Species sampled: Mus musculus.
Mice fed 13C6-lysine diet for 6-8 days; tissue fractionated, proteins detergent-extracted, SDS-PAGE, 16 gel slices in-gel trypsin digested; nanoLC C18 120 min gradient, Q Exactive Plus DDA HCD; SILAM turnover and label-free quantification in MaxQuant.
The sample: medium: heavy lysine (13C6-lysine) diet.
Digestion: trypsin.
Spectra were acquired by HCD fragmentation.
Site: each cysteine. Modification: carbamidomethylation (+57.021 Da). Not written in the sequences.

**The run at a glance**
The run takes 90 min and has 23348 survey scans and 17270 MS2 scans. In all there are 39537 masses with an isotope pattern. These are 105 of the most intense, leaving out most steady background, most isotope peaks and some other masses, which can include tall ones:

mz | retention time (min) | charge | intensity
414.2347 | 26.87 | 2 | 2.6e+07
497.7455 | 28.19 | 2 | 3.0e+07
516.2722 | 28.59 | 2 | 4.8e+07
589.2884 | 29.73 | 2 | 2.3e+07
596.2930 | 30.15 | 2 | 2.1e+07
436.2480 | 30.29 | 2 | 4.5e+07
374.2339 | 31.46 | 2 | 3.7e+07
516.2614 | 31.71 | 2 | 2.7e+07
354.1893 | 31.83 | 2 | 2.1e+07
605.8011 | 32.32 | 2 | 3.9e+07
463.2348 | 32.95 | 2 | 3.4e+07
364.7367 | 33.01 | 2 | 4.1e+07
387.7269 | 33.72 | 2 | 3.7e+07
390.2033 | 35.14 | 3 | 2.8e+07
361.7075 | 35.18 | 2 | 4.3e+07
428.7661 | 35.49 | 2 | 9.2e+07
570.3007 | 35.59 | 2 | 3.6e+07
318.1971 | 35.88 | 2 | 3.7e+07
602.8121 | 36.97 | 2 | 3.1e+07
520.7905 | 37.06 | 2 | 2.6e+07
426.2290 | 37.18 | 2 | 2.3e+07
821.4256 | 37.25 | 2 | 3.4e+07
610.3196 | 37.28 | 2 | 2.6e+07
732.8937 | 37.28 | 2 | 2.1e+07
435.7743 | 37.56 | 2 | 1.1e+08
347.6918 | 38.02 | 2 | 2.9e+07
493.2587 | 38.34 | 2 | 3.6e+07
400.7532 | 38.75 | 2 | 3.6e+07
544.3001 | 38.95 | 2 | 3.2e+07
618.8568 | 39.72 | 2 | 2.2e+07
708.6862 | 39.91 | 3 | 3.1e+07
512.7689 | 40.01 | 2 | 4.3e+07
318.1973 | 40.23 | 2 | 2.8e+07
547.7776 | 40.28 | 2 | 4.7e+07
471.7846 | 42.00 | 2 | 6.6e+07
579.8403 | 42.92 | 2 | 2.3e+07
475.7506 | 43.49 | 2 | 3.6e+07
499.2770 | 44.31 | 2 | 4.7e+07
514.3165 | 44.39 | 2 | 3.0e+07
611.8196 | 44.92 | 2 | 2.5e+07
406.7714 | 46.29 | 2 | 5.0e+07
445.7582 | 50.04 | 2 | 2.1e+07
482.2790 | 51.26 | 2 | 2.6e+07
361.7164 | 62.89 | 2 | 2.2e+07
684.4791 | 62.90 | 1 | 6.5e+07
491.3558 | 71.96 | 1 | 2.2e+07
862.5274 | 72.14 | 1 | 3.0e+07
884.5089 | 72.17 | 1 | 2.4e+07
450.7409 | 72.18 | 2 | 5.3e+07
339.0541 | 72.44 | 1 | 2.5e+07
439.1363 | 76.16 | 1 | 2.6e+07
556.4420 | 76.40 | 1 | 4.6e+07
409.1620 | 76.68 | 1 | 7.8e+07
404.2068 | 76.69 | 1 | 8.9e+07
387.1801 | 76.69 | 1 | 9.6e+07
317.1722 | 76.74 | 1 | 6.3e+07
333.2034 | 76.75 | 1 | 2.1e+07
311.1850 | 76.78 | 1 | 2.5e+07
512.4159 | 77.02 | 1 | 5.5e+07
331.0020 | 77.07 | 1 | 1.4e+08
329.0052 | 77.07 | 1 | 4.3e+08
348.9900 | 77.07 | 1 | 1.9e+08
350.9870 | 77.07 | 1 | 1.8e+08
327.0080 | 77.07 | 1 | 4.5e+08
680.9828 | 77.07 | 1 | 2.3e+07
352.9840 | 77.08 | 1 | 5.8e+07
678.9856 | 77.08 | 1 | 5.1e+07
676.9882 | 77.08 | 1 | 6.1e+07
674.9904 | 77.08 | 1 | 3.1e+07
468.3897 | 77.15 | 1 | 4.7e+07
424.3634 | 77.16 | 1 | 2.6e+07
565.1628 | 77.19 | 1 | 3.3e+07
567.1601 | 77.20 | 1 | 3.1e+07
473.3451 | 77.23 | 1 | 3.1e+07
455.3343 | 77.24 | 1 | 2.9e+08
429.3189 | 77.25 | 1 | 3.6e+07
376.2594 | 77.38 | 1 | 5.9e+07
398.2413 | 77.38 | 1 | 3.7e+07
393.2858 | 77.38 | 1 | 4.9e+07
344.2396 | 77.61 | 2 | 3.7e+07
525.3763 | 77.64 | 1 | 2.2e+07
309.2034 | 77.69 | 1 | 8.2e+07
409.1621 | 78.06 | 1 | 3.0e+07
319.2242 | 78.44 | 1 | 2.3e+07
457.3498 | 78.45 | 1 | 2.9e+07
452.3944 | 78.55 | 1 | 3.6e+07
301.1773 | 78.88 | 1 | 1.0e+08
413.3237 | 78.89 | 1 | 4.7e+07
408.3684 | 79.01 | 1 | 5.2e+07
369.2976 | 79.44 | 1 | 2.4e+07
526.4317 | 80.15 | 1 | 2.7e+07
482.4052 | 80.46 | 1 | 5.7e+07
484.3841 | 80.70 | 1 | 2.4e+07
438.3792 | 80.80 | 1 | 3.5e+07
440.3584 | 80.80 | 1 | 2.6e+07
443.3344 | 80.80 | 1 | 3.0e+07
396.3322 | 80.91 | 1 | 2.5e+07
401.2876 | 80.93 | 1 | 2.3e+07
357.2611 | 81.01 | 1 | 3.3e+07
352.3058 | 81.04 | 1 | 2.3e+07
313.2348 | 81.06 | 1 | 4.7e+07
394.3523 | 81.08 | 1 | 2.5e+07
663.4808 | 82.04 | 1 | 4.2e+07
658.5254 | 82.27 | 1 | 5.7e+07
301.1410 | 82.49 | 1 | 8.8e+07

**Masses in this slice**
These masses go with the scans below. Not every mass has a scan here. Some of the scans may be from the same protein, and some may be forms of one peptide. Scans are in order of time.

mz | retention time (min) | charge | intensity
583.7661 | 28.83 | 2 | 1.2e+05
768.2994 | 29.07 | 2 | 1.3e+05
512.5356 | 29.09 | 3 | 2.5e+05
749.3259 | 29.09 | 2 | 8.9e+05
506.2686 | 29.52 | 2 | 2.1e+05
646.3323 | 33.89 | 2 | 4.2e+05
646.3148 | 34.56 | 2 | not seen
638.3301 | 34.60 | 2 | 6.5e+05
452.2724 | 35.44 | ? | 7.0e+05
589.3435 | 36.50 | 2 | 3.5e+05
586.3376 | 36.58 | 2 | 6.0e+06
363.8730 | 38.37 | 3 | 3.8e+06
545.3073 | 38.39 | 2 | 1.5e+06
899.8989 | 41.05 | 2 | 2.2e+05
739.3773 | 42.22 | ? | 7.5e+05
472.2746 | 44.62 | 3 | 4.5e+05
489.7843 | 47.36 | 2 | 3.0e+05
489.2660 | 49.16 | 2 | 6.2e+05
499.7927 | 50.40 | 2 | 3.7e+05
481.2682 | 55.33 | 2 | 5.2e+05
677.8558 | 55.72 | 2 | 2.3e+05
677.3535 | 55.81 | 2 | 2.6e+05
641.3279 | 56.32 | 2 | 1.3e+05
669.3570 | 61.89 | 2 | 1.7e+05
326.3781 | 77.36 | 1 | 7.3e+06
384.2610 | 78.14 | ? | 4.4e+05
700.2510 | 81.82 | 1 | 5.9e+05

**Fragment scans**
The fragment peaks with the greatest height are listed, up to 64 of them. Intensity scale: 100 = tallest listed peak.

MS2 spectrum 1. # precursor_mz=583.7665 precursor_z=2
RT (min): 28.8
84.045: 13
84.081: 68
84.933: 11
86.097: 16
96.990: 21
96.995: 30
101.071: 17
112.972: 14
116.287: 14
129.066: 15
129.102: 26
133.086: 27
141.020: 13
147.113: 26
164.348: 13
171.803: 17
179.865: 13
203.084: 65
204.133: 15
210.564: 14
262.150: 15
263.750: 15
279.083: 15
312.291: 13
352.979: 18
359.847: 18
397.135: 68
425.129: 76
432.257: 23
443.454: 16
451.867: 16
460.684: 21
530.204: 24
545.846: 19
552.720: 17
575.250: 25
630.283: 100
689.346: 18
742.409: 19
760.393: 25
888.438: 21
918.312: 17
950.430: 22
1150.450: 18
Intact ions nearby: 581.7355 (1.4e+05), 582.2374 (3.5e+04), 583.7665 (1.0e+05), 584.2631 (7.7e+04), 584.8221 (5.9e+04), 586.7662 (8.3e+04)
What it could be:
1. M(ox)MQAQEAVSR (confidence 60%)
2. MM(ox)QAQEAVSR (confidence 30%)
Protein: Amyloid-beta A4 precursor protein-binding family A member 1 (Apba1, B2RUJ5) (or a close relative)
Fragment annotation under the best match:
ion	m/z
y2	262.15
y4	432.26
y6	689.35
y7	760.39
b2	279.08
parent-NH3++	575.25
Imm-E-H2O	84.05
Imm-Q	101.07

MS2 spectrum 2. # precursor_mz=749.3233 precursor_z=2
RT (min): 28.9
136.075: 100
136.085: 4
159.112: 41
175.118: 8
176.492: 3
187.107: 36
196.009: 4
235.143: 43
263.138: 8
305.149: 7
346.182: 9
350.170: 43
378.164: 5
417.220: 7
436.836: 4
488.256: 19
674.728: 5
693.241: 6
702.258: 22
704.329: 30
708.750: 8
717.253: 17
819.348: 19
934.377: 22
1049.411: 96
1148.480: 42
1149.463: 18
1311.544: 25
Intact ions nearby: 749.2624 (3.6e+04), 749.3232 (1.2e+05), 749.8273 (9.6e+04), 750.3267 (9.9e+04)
What it could be:
1. SVYVDDDSEAAGNR (confidence 99%)
Protein: Adhesion G protein-coupled receptor L1 (Adgrl1, Q80TR1)
Fragment annotation:
ion	m/z
y1	175.12
y3	346.18
y4	417.22
y5	488.26
y7	704.33
y8	819.35
y9	934.38
y10	1049.41
y11	1148.48
y12	1311.54
b2	187.11
b3	350.17
a2	159.11
internal VY-CO	235.14
internal VY	263.14
internal YVD	378.16
Imm-Y	136.08

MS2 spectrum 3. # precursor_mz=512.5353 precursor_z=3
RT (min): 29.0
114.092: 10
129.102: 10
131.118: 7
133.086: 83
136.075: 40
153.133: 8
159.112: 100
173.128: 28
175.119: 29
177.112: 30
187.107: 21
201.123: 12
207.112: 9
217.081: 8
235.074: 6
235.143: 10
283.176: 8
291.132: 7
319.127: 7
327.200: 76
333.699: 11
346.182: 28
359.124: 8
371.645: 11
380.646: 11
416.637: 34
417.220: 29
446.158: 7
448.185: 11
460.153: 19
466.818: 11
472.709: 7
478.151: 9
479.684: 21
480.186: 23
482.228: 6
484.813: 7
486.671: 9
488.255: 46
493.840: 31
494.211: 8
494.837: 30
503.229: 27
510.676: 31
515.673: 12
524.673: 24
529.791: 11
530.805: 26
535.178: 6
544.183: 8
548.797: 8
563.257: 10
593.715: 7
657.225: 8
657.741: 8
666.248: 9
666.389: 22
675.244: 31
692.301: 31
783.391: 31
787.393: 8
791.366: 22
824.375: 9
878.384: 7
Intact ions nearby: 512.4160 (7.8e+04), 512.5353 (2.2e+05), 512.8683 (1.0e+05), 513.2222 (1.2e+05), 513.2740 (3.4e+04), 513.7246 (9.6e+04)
Against scan 2, this peptide measures about 37.95 Da heavier. The peaks in common include that scan's b2, y1, y3, y4 and y5.
What it could be:
1. SVYVDDDSEAAGNR, carrying a calcium ion in place of two protons (+37.947 Da) at an undetermined site (confidence 90%)
Protein: Adhesion G protein-coupled receptor L1 (Adgrl1, Q80TR1)
Fragment annotation:
ion	m/z
y1	175.12
y3	346.18
y4	417.22
y5	488.26
y9++	486.67
y10++	544.18
y11++	593.72
y12++	675.24
b2	187.11
y9-NH3++	478.15
y10-H2O++	535.18
y12-H2O++	666.25
a2	159.11
Imm-Y	136.08

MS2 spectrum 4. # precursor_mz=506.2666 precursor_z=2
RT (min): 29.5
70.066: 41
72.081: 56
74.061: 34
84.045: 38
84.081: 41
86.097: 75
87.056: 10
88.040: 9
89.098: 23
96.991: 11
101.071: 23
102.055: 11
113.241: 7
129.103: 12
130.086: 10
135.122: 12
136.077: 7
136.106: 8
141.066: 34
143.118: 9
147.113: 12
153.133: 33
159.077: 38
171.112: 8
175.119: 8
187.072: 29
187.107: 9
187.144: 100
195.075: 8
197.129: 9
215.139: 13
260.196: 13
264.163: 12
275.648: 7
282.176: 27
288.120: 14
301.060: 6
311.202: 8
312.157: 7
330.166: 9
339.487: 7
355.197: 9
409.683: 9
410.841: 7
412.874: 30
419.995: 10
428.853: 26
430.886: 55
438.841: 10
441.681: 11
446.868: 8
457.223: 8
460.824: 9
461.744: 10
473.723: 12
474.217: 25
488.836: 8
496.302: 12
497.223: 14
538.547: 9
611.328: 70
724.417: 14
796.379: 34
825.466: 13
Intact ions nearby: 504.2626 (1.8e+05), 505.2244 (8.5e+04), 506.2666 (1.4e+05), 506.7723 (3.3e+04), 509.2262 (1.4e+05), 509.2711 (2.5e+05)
What it could be:
1. ADTIDTIEK(+6) (confidence 99%)
Protein: Ubiquitin carboxyl-terminal hydrolase 15 (Usp15, Q8R5H1)
Fragment annotation:
ion	m/z
y1	153.13
y2	282.18
y4	496.30
y5	611.33
y6	724.42
y7	825.47
b2	187.07
b3	288.12
y1-H2O	135.12
y1-NH3	136.11
y2-H2O	264.16
y8-H2O++	461.74
a2	159.08
internal DTI-H2O	312.16
internal DTI	330.17
Imm-T	74.06
Imm-E-H2O	84.05
Imm-L/I	86.10
Imm-D	88.04
Imm-E	102.06

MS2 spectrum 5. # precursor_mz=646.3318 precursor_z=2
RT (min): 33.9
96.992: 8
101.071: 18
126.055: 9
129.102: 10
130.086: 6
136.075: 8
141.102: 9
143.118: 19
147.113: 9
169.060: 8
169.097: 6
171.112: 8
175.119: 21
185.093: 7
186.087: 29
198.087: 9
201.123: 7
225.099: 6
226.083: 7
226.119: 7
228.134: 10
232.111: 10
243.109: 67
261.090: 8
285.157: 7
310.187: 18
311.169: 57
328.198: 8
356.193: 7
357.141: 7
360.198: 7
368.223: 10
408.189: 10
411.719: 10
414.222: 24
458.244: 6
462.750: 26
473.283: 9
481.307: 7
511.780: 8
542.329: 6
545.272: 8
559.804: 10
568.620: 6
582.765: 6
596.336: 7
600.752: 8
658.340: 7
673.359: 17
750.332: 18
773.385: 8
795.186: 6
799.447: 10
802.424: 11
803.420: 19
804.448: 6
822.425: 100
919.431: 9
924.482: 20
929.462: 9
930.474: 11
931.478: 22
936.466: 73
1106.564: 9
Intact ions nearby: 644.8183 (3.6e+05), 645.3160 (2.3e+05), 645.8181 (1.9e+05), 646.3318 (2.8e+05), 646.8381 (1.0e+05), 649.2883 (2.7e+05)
What it could be:
1. ANGINPEDLSQK(+6) (confidence 99%)
Protein: Amyloid-beta A4 precursor protein-binding family A member 1 (Apba1, B2RUJ5) (or a close relative)
Fragment annotation:
ion	m/z
y3	368.22
y4	481.31
y5	596.34
y7	822.43
y7++	411.72
y8	936.47
b2	186.09
b3	243.11
b4	356.19
b2-NH3	169.06
b3-H2O	225.10
b3-NH3	226.08
a4	328.20
internal NGI	285.16
Imm-Q	101.07

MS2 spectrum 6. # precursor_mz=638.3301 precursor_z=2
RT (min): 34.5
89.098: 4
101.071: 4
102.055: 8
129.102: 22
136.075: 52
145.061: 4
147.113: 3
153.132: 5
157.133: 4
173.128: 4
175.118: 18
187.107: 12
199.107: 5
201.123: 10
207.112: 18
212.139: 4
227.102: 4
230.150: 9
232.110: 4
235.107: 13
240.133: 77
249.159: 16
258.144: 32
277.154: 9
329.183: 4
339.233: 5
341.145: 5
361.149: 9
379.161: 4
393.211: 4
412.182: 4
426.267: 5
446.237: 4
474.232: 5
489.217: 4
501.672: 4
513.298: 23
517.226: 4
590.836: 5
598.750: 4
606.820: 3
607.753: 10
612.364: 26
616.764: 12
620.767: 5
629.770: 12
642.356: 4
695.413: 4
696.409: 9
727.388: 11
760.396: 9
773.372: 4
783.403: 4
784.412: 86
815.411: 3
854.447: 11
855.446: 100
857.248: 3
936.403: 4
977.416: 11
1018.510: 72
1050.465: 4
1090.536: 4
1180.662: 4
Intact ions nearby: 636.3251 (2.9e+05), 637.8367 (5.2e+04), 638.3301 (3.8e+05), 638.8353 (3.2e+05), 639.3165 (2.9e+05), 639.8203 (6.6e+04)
What it could be:
1. GSIYAGDVSSSVK(+6) (confidence 99%)
Protein: Adhesion G protein-coupled receptor L1 (Adgrl1, Q80TR1)
Fragment annotation:
ion	m/z
y1	153.13
y3	339.23
y4	426.27
y5	513.30
y6	612.36
y7	727.39
y8	784.41
y9	855.45
y10	1018.51
b2	145.06
b3	258.14
b3-H2O	240.13
b5-H2O	474.23
a3	230.15
internal SI-CO	173.13
internal VS	187.11
internal SI	201.12
internal YA-CO	207.11
internal YA	235.11
internal IY-CO	249.16
internal IY	277.15
Imm-Y	136.08

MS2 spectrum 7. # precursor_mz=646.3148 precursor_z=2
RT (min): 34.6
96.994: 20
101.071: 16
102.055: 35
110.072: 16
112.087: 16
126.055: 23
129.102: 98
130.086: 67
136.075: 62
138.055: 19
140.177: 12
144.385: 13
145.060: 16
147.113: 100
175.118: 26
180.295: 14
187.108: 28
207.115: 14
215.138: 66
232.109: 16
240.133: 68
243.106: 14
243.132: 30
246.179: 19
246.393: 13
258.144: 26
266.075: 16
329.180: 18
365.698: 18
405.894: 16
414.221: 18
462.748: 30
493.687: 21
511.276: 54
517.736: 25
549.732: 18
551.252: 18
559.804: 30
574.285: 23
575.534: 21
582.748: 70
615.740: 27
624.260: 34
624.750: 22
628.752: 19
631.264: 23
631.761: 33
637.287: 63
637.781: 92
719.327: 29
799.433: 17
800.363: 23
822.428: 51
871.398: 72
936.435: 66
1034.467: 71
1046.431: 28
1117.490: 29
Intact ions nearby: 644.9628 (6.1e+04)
Compared with scan 6, the neutral mass is about 15.97 Da heavier. The peaks in common include scan 6's b2 and b3. Moved by the same mass: that scan's y8 to 800.36, y9 to 871.40, y10 to 1034.47.
What it could be:
1. GSIYAGDVSSSVK with a sodium ion in place of a proton (+21.982 Da) (unlocalised) (confidence 90%)
Protein: Adhesion G protein-coupled receptor L1 (Adgrl1, Q80TR1)
Fragment annotation:
ion	m/z
y1	147.11
y2	246.18
y8	800.36
y9	871.40
y10	1034.47
y10++	517.74
y11++	574.29
b2	145.06
b3	258.14
b11	1046.43
y1-H2O	129.10
y1-NH3	130.09
b3-H2O	240.13
parent-NH3++	637.78
internal AGD(na)	266.08
Imm-Y	136.08

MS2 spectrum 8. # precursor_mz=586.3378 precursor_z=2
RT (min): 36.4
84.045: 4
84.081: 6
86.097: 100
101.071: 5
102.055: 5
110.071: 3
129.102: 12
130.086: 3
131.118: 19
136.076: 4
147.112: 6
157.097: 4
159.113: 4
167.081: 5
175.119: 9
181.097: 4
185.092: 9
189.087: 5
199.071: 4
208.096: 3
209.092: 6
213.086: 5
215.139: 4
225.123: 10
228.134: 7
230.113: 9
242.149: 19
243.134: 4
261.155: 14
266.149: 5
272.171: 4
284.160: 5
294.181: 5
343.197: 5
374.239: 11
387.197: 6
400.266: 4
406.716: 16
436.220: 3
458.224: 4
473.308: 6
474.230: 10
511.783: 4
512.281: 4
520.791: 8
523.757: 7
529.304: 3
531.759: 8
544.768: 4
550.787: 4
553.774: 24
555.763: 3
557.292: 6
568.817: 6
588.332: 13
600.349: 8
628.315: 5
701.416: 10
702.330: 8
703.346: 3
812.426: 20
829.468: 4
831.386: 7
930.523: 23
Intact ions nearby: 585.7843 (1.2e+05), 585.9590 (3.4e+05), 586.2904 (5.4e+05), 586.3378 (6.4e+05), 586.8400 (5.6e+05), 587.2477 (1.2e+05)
What it could be:
1. IQTQIDVINK (confidence 99%)
Protein: Calcium-transporting ATPase (Atp2b4, E9Q828)
Fragment annotation:
ion	m/z
y1	147.11
y2	261.16
y3	374.24
y4	473.31
y5	588.33
y6	701.42
y7	829.47
y8	930.52
b2	242.15
b3	343.20
y1-H2O	129.10
y1-NH3	130.09
y9-H2O++	520.79
b2-NH3	225.12
internal IN	228.13
internal QT	230.11
internal TQID	458.22
Imm-Q-NH3	84.05
Imm-K-NH3	84.08
Imm-L/I	86.10
Imm-Q	101.07

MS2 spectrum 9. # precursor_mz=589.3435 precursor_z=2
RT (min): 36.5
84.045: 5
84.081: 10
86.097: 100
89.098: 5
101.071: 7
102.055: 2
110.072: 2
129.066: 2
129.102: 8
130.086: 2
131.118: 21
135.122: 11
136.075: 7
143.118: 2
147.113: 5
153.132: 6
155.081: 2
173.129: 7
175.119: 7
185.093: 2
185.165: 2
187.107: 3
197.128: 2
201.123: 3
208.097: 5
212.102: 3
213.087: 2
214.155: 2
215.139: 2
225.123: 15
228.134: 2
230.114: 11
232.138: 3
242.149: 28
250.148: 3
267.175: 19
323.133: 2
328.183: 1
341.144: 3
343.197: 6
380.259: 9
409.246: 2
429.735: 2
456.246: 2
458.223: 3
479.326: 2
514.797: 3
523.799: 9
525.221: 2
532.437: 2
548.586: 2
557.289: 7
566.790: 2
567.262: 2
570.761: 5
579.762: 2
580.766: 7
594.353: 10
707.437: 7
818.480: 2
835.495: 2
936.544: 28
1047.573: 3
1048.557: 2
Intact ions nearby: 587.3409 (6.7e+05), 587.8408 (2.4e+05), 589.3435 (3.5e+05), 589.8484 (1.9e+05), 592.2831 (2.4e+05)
Relative to scan 8, this peptide measures about 6.01 Da heavier. The peaks in common include scan 8's b2 and b3. Shifted by that mass: scan 8's y2 to 267.18, y3 to 380.26, y4 to 479.33, y5 to 594.35, y6 to 707.44.
What it could be:
1. IQTQIDVINK(+6) (confidence 99%)
Protein: Calcium-transporting ATPase (Atp2b4, E9Q828)
Fragment annotation:
ion	m/z
y1	153.13
y2	267.18
y3	380.26
y4	479.33
y5	594.35
y6	707.44
y7	835.50
y8	936.54
b2	242.15
b3	343.20
y1-H2O	135.12
y2-NH3	250.15
y7-H2O++	409.25
y9-NH3	1047.57
y9-H2O++	523.80
b2-NH3	225.12
a2	214.16
internal QT-H2O	212.10
internal IN	228.13
internal QT	230.11
internal IDV	328.18
internal QIDV	456.25
internal TQID	458.22
Imm-Q-NH3	84.05
Imm-L/I	86.10
Imm-Q	101.07

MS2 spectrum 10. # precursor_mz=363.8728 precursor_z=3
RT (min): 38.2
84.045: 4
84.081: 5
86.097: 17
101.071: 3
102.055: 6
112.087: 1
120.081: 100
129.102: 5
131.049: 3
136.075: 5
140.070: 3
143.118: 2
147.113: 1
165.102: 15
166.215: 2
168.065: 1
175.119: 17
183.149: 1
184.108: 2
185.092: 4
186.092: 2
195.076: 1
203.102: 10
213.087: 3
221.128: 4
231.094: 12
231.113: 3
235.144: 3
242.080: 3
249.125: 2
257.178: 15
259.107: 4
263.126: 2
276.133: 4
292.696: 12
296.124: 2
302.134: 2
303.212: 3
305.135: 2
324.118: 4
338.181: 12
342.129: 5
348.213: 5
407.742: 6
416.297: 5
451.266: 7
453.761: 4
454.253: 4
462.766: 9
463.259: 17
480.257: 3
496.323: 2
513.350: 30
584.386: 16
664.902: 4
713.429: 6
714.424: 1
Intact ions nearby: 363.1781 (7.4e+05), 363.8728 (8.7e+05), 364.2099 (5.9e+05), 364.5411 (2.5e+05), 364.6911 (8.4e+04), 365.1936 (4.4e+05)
What it could be:
1. FQTEAPLKR (confidence 99%)
Protein: Calcium-transporting ATPase (Atp2b4, E9Q828)
Fragment annotation:
ion	m/z
y1	175.12
y2	303.21
y3	416.30
y4	513.35
y4++	257.18
y5	584.39
y5++	292.70
y6	713.43
y7++	407.74
b2	276.13
y4-NH3	496.32
y6-H2O++	348.21
y8-H2O++	462.77
y8-NH3++	463.26
b2-NH3	259.11
internal TEA	302.13
Imm-E-H2O	84.05
Imm-K-NH3	84.08
Imm-L/I	86.10
Imm-Q	101.07
Imm-E	102.06
Imm-R-NH3	112.09
Imm-F	120.08

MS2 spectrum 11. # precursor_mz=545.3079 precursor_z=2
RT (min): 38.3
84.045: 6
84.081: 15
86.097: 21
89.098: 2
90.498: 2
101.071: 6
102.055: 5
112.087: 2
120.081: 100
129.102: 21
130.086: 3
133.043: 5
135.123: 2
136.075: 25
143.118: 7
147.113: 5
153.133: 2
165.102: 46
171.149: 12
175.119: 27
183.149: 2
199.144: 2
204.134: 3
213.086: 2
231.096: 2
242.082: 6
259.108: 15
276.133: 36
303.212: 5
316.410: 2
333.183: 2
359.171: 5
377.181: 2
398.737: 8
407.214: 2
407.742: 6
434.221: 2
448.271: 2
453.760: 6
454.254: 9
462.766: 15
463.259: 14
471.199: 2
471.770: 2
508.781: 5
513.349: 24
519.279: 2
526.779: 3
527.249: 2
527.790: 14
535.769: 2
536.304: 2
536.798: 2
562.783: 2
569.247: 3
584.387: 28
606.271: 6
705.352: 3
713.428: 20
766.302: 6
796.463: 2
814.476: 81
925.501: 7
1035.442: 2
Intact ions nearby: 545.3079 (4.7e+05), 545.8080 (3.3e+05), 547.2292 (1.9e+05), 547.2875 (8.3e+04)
Same neutral mass as scan 10, at another charge and at about the same time. Shared peaks include that scan's b2, y1, y2, y4, y5, y6 and y7++.
What it could be:
1. FQTEAPLKR (confidence 99%)
Protein: Calcium-transporting ATPase (Atp2b4, E9Q828)
Fragment annotation:
ion	m/z
y1	175.12
y2	303.21
y4	513.35
y5	584.39
y6	713.43
y7	814.48
y7++	407.74
y8++	471.77
b2	276.13
b3	377.18
y7-H2O	796.46
y7-H2O++	398.74
y8-NH3	925.50
y8-H2O++	462.77
y8-NH3++	463.26
b2-NH3	259.11
b3-H2O	359.17
parent-H2O++	536.30
internal TE-H2O	213.09
internal TE	231.10
Imm-E-H2O	84.05
Imm-K-NH3	84.08
Imm-L/I	86.10
Imm-Q	101.07
Imm-E	102.06
Imm-R-NH3	112.09
Imm-F	120.08

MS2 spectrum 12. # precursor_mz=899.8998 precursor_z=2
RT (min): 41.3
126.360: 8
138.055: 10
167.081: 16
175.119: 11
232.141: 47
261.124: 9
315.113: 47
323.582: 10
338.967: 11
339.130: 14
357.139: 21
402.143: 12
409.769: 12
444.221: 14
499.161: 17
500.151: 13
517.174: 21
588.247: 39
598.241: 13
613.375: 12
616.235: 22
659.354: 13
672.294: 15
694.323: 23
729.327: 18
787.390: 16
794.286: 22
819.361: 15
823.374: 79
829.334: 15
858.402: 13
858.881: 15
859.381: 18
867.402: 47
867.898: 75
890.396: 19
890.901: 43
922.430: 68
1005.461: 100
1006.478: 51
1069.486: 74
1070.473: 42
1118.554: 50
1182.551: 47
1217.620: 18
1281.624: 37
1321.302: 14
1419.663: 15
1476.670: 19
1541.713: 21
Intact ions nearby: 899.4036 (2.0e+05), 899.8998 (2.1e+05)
What it could be:
1. CPGSDVIM(ox)VENANYGR via the M+1 peak (confidence 99%)
Protein: Adhesion G protein-coupled receptor L1 (Adgrl1, Q80TR1)
Fragment annotation:
ion	m/z
y1	175.12
y2	232.14
y6	694.32
y7	823.37
y8	922.43
y9	1069.49
y10	1182.55
y11	1281.62
b3	315.11
b4	402.14
b5	517.17
b6	616.24
b7	729.33
y10-CH4SO	1118.55
y11-CH4SO	1217.62
b5-H2O	499.16
a6	588.25
parent-CH4SO++	867.40
parent-H2O++	890.40
parent-NH3++	890.90
internal IM(ox)	261.12
internal PGSD	357.14
parent-CH4SO++ isotope	867.90

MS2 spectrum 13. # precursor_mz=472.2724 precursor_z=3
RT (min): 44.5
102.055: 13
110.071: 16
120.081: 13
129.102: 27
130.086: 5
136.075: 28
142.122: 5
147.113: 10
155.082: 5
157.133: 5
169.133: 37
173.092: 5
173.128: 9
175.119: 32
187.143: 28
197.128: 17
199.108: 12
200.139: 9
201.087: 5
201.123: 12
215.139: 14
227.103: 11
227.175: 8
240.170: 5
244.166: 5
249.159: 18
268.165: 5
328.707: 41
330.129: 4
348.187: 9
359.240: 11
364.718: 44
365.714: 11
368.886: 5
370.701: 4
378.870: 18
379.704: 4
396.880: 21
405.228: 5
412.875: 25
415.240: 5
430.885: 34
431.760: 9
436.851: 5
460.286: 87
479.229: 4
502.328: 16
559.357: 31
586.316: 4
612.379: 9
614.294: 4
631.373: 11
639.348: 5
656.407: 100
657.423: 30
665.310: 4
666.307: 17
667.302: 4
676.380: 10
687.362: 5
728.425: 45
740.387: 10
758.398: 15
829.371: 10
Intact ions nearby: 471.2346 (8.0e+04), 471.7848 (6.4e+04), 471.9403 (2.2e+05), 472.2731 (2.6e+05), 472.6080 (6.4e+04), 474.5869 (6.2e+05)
What it could be:
1. KKAEEATPVTALR via the M+1 peak (confidence 90%)
Protein: Band 4.1-like protein 3 (Epb41l3, Q9WV92)
Fragment annotation:
ion	m/z
y1	175.12
y3	359.24
y4	460.29
y5	559.36
y6	656.41
y6++	328.71
b2++	129.10
b5	586.32
b7	758.40
b7++	379.70
b2-NH3	240.17
b6-H2O	639.35
b7-H2O	740.39
b7-H2O++	370.70
internal AEE	330.13
Imm-E	102.06

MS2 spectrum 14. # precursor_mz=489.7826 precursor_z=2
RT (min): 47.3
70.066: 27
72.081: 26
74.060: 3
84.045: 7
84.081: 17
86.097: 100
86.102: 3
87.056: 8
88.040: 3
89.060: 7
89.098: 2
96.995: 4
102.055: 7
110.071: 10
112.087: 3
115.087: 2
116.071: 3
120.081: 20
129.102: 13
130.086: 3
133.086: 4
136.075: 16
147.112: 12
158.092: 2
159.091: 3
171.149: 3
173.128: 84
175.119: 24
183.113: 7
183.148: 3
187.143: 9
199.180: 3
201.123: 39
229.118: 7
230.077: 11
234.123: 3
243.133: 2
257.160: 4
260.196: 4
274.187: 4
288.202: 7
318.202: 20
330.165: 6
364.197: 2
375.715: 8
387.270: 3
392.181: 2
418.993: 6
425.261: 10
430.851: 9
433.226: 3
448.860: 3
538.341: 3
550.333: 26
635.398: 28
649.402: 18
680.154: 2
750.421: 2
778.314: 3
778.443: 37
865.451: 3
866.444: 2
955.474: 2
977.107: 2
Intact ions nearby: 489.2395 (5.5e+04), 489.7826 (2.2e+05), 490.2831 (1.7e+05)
What it could be:
1. SLEVYLVR (confidence 99%)
Protein: Ubiquitin carboxyl-terminal hydrolase 15 (Usp15, Q8R5H1)
Fragment annotation:
ion	m/z
y1	175.12
y2	274.19
y3	387.27
y4	550.33
y5	649.40
y6	778.44
b2	201.12
b3	330.17
y1-NH3	158.09
y2-NH3	257.16
b2-H2O	183.11
a2	173.13
internal EV	229.12
internal LE	243.13
internal EVY	392.18
Imm-V	72.08
Imm-E-H2O	84.05
Imm-L/I	86.10
Imm-E	102.06
Imm-R-NH3	112.09
Imm-Y	136.08

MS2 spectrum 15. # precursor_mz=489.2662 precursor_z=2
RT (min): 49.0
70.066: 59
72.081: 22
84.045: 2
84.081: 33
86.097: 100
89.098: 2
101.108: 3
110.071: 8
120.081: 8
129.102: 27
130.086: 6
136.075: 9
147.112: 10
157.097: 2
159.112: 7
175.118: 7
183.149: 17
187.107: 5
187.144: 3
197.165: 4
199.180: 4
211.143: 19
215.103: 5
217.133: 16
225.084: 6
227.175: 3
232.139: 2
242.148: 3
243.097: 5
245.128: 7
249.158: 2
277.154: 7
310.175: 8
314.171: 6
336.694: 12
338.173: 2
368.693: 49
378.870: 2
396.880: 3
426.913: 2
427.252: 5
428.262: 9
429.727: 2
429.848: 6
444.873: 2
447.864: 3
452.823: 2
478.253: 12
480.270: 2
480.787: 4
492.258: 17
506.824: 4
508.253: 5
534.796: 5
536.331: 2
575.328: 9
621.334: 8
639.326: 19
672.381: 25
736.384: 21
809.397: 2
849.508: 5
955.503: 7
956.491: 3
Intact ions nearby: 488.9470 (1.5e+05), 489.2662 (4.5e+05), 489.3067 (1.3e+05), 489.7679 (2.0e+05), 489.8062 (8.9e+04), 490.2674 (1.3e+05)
What it could be:
1. AGLPFGLM(ox)R (confidence 90%)
Protein: Adhesion G protein-coupled receptor L1 (Adgrl1, Q80TR1)
Fragment annotation:
ion	m/z
y1	175.12
y4	492.26
y5	639.33
y6	736.38
y6++	368.69
b3	242.15
y4-CH4SO	428.26
y5-CH4SO	575.33
y6-CH4SO	672.38
y6-CH4SO++	336.69
internal LP-CO	183.15
internal LP	211.14
internal PF-CO	217.13
internal PF	245.13
Imm-P	70.07
Imm-L/I	86.10
Imm-F	120.08

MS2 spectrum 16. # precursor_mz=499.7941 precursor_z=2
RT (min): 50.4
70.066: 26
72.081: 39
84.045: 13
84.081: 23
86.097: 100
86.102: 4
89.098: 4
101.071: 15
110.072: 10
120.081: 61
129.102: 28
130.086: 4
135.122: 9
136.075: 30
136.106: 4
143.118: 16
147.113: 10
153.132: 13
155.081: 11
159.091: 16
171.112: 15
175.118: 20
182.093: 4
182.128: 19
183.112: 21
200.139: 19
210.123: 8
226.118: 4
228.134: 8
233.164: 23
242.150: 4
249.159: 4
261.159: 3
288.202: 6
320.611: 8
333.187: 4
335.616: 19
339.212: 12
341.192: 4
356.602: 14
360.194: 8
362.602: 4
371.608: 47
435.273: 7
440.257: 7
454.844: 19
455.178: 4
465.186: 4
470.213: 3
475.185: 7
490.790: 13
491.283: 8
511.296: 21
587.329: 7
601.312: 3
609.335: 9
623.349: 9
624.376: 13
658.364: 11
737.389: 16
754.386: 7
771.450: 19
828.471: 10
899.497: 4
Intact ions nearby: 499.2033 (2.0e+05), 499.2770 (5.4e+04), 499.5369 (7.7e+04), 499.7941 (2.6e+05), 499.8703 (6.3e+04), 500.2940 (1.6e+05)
What it could be:
1. VAGLAVFHGK (confidence 99%)
Protein: E3 ubiquitin-protein ligase NEDD4-like (Nedd4l, Q8CFI0)
Fragment annotation:
ion	m/z
y1	147.11
y3	341.19
y5	587.33
y6	658.36
y7	771.45
y8	828.47
b2	171.11
b3	228.13
y1-H2O	129.10
y1-NH3	130.09
b3-H2O	210.12
a2	143.12
a3	200.14
parent-H2O++	490.79
parent-NH3++	491.28
internal AGL	242.15
Imm-V	72.08
Imm-K-NH3	84.08
Imm-L/I	86.10
Imm-H	110.07
Imm-F	120.08

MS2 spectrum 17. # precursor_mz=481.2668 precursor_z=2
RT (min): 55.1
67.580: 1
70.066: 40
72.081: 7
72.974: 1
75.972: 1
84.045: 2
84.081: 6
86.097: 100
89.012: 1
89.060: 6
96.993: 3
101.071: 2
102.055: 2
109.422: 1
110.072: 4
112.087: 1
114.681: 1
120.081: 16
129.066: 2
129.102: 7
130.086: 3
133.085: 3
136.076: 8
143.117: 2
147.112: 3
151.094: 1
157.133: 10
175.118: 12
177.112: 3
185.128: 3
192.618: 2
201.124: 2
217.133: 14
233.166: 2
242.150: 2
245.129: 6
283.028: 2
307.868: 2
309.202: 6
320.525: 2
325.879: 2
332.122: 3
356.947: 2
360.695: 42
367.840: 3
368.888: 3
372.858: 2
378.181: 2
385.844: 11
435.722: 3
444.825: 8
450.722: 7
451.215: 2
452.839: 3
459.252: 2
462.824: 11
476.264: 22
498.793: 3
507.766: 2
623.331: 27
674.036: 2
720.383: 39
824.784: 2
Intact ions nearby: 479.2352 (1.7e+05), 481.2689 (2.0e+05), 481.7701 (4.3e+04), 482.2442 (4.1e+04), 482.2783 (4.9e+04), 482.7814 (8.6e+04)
Against scan 15, this peptide measures about 16.00 Da lighter. The peaks in common include that scan's b3 and y1. Shifted by that mass, divided by the ion's charge: scan 15's y4 to 476.26, y5 to 623.33, y6 to 720.38, y6++ to 360.70.
What it could be:
1. AGLPFGLMR (confidence 95%)
Protein: Adhesion G protein-coupled receptor L1 (Adgrl1, Q80TR1)
Fragment annotation:
ion	m/z
y1	175.12
y4	476.26
y5	623.33
y6	720.38
y6++	360.70
b2	129.07
b3	242.15
a2	101.07
internal PF-CO	217.13
internal PF	245.13
Imm-P	70.07
Imm-L/I	86.10
Imm-R-NH3	112.09
Imm-F	120.08

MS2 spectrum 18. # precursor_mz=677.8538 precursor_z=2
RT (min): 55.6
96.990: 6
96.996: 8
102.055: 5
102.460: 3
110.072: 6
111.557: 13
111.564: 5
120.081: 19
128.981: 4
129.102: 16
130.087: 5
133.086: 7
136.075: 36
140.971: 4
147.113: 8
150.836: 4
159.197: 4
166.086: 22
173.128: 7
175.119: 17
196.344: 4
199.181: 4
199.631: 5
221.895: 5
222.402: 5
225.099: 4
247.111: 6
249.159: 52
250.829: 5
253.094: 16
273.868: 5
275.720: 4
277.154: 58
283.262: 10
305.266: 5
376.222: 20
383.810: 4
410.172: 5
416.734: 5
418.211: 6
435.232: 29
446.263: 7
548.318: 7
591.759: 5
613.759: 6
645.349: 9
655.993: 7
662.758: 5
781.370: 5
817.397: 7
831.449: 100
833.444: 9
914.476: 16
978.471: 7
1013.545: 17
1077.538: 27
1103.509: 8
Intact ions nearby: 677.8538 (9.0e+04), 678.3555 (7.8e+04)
What it could be:
1. IYVM(ox)PWIPYR via the M+1 peak (confidence 99%)
Protein: Adhesion G protein-coupled receptor L1 (Adgrl1, Q80TR1)
Fragment annotation:
ion	m/z
y1	175.12
y3	435.23
y4	548.32
y6	831.45
b2	277.15
b3	376.22
y3-NH3	418.21
a2	249.16
internal VM(ox)	247.11
internal YVM(ox)	410.17
Imm-Y	136.08

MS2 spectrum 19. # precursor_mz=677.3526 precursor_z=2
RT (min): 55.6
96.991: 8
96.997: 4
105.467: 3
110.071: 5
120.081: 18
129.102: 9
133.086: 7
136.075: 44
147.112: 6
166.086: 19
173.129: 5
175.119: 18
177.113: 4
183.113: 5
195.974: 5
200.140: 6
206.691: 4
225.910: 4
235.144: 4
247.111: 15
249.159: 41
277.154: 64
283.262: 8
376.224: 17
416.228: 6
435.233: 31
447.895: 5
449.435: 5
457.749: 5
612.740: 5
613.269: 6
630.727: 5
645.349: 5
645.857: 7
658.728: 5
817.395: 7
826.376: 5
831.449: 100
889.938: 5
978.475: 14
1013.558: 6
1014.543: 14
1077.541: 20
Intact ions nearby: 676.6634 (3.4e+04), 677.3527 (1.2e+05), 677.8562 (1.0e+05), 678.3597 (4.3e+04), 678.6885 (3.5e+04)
What it could be:
1. IYVM(ox)PWIPYR (confidence 98%)
Protein: Adhesion G protein-coupled receptor L1 (Adgrl1, Q80TR1)
Fragment annotation:
ion	m/z
y1	175.12
y3	435.23
y6	831.45
y6++	416.23
y7	978.48
y8	1077.54
b2	277.15
b3	376.22
y8-CH4SO	1013.56
a2	249.16
parent-CH4SO++	645.35
internal VM(ox)	247.11
Imm-Y	136.08
parent-CH4SO++ isotope	645.86

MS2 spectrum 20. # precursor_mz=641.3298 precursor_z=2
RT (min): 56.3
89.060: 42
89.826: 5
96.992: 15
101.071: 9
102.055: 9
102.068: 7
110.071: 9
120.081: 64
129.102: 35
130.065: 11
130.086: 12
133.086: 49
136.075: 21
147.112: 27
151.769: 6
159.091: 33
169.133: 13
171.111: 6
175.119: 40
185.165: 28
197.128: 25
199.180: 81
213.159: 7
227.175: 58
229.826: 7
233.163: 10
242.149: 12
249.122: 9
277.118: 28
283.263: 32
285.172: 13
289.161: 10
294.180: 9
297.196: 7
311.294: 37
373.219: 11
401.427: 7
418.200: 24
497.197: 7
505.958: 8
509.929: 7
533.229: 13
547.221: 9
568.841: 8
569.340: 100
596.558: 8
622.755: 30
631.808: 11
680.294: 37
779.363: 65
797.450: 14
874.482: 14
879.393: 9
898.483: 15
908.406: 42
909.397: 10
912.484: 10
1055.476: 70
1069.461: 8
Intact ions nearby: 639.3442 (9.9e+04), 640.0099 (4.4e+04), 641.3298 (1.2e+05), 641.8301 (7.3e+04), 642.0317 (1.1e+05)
What it could be:
1. LLFEVFDENR (confidence 65%)
2. ILFEVFDENR (confidence 30%)
Protein: E3 ubiquitin-protein ligase NEDD4-like (Nedd4l, Q8CFI0) (or a close relative)
Fragment annotation under the best match:
ion	m/z
y1	175.12
y2	289.16
y3	418.20
y4	533.23
y5	680.29
y6	779.36
y7	908.41
y8	1055.48
b2	227.18
a2	199.18
Imm-E	102.06
Imm-F	120.08

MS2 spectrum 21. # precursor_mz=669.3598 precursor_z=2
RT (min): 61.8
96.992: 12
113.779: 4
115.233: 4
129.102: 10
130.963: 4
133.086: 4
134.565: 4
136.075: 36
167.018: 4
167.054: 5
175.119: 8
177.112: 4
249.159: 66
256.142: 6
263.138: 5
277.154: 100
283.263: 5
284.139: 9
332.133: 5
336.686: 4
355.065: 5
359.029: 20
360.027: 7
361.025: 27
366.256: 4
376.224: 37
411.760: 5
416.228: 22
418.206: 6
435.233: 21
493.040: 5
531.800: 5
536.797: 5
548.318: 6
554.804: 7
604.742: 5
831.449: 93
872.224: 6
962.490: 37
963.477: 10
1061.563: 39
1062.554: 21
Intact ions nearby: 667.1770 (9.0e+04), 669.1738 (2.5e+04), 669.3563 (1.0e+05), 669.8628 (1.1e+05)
Against scan 19, the neutral mass is about 15.99 Da lighter. Shared peaks include that scan's b2, b3, y1, y3, y6 and y6++. Moved by the same mass: that scan's y7 to 962.49, y8 to 1061.56.
What it could be:
1. IYVMPWIPYR (confidence 99%)
Protein: Adhesion G protein-coupled receptor L1 (Adgrl1, Q80TR1)
Fragment annotation:
ion	m/z
y1	175.12
y3	435.23
y4	548.32
y6	831.45
y6++	416.23
y7	962.49
y8	1061.56
b2	277.15
b3	376.22
y3-NH3	418.21
a2	249.16
internal PW-CO	256.14
internal YV	263.14
internal PW	284.14
Imm-Y	136.08

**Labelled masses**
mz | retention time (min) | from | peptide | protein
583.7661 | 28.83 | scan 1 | M(ox)MQAQEAVSR (site uncertain) | Apba1 (or a close relative)
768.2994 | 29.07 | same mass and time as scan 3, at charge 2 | SVYVDDDSEAAGNR with a calcium ion in place of two protons (+37.947 Da); the site is not settled | Adgrl1
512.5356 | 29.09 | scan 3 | SVYVDDDSEAAGNR plus a calcium ion in place of two protons (+37.947 Da), site not determined | Adgrl1
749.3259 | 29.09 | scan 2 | SVYVDDDSEAAGNR | Adgrl1
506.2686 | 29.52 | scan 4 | ADTIDTIEK(+6) | Usp15
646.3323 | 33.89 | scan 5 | ANGINPEDLSQK(+6) | Apba1 (or a close relative)
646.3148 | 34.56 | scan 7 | GSIYAGDVSSSVK + a sodium ion in place of a proton (+21.982 Da) (site open) | Adgrl1
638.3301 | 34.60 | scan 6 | GSIYAGDVSSSVK(+6) | Adgrl1
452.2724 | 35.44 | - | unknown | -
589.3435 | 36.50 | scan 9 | IQTQIDVINK(+6) | Atp2b4
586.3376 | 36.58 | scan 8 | IQTQIDVINK | Atp2b4
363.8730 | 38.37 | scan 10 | FQTEAPLKR | Atp2b4
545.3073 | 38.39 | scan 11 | FQTEAPLKR | Atp2b4
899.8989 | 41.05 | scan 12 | CPGSDVIM(ox)VENANYGR via the M+1 peak | Adgrl1
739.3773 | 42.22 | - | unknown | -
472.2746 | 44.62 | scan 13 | KKAEEATPVTALR via the M+1 peak | Epb41l3
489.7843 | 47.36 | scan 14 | SLEVYLVR | Usp15
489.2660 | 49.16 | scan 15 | AGLPFGLM(ox)R | Adgrl1
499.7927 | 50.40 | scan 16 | VAGLAVFHGK | Nedd4l
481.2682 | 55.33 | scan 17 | AGLPFGLMR | Adgrl1
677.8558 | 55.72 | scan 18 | IYVM(ox)PWIPYR via the M+1 peak | Adgrl1
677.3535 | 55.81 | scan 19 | IYVM(ox)PWIPYR | Adgrl1
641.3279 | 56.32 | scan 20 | LLFEVFDENR (I or L uncertain) | Nedd4l (or a close relative)
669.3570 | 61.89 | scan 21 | IYVMPWIPYR | Adgrl1
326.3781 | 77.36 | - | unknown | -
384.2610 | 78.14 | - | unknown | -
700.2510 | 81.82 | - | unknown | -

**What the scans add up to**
- Scans 1 and 5: 2 peptides of Amyloid-beta A4 precursor protein-binding family A member 1 (Apba1, B2RUJ5). These scans cover residues 488-497 and 623-634 of its 842 residues. Each could also come from a close relative.
- Scans 2, 3, 6, 7, 12, 15, 17, 18, 19 and 21: 5 peptides of Adhesion G protein-coupled receptor L1 (Adgrl1, Q80TR1). These scans cover residues 28-36, 50-65, 169-178, 325-338 and 558-570 of its 1466 residues.
- Scans 4 and 14: 2 peptides of Ubiquitin carboxyl-terminal hydrolase 15 (Usp15, Q8R5H1). These scans cover residues 155-163 and 475-482 of its 981 residues.
- Scans 8, 9, 10 and 11: 2 peptides of Calcium-transporting ATPase (Atp2b4, E9Q828). These scans cover residues 1101-1119 of its 1172 residues.
- Scans 16 and 20: 2 peptides of E3 ubiquitin-protein ligase NEDD4-like (Nedd4l, Q8CFI0). These scans cover residues 117-126 and 745-754 of its 1004 residues. 1 of the peptides could also come from a close relative.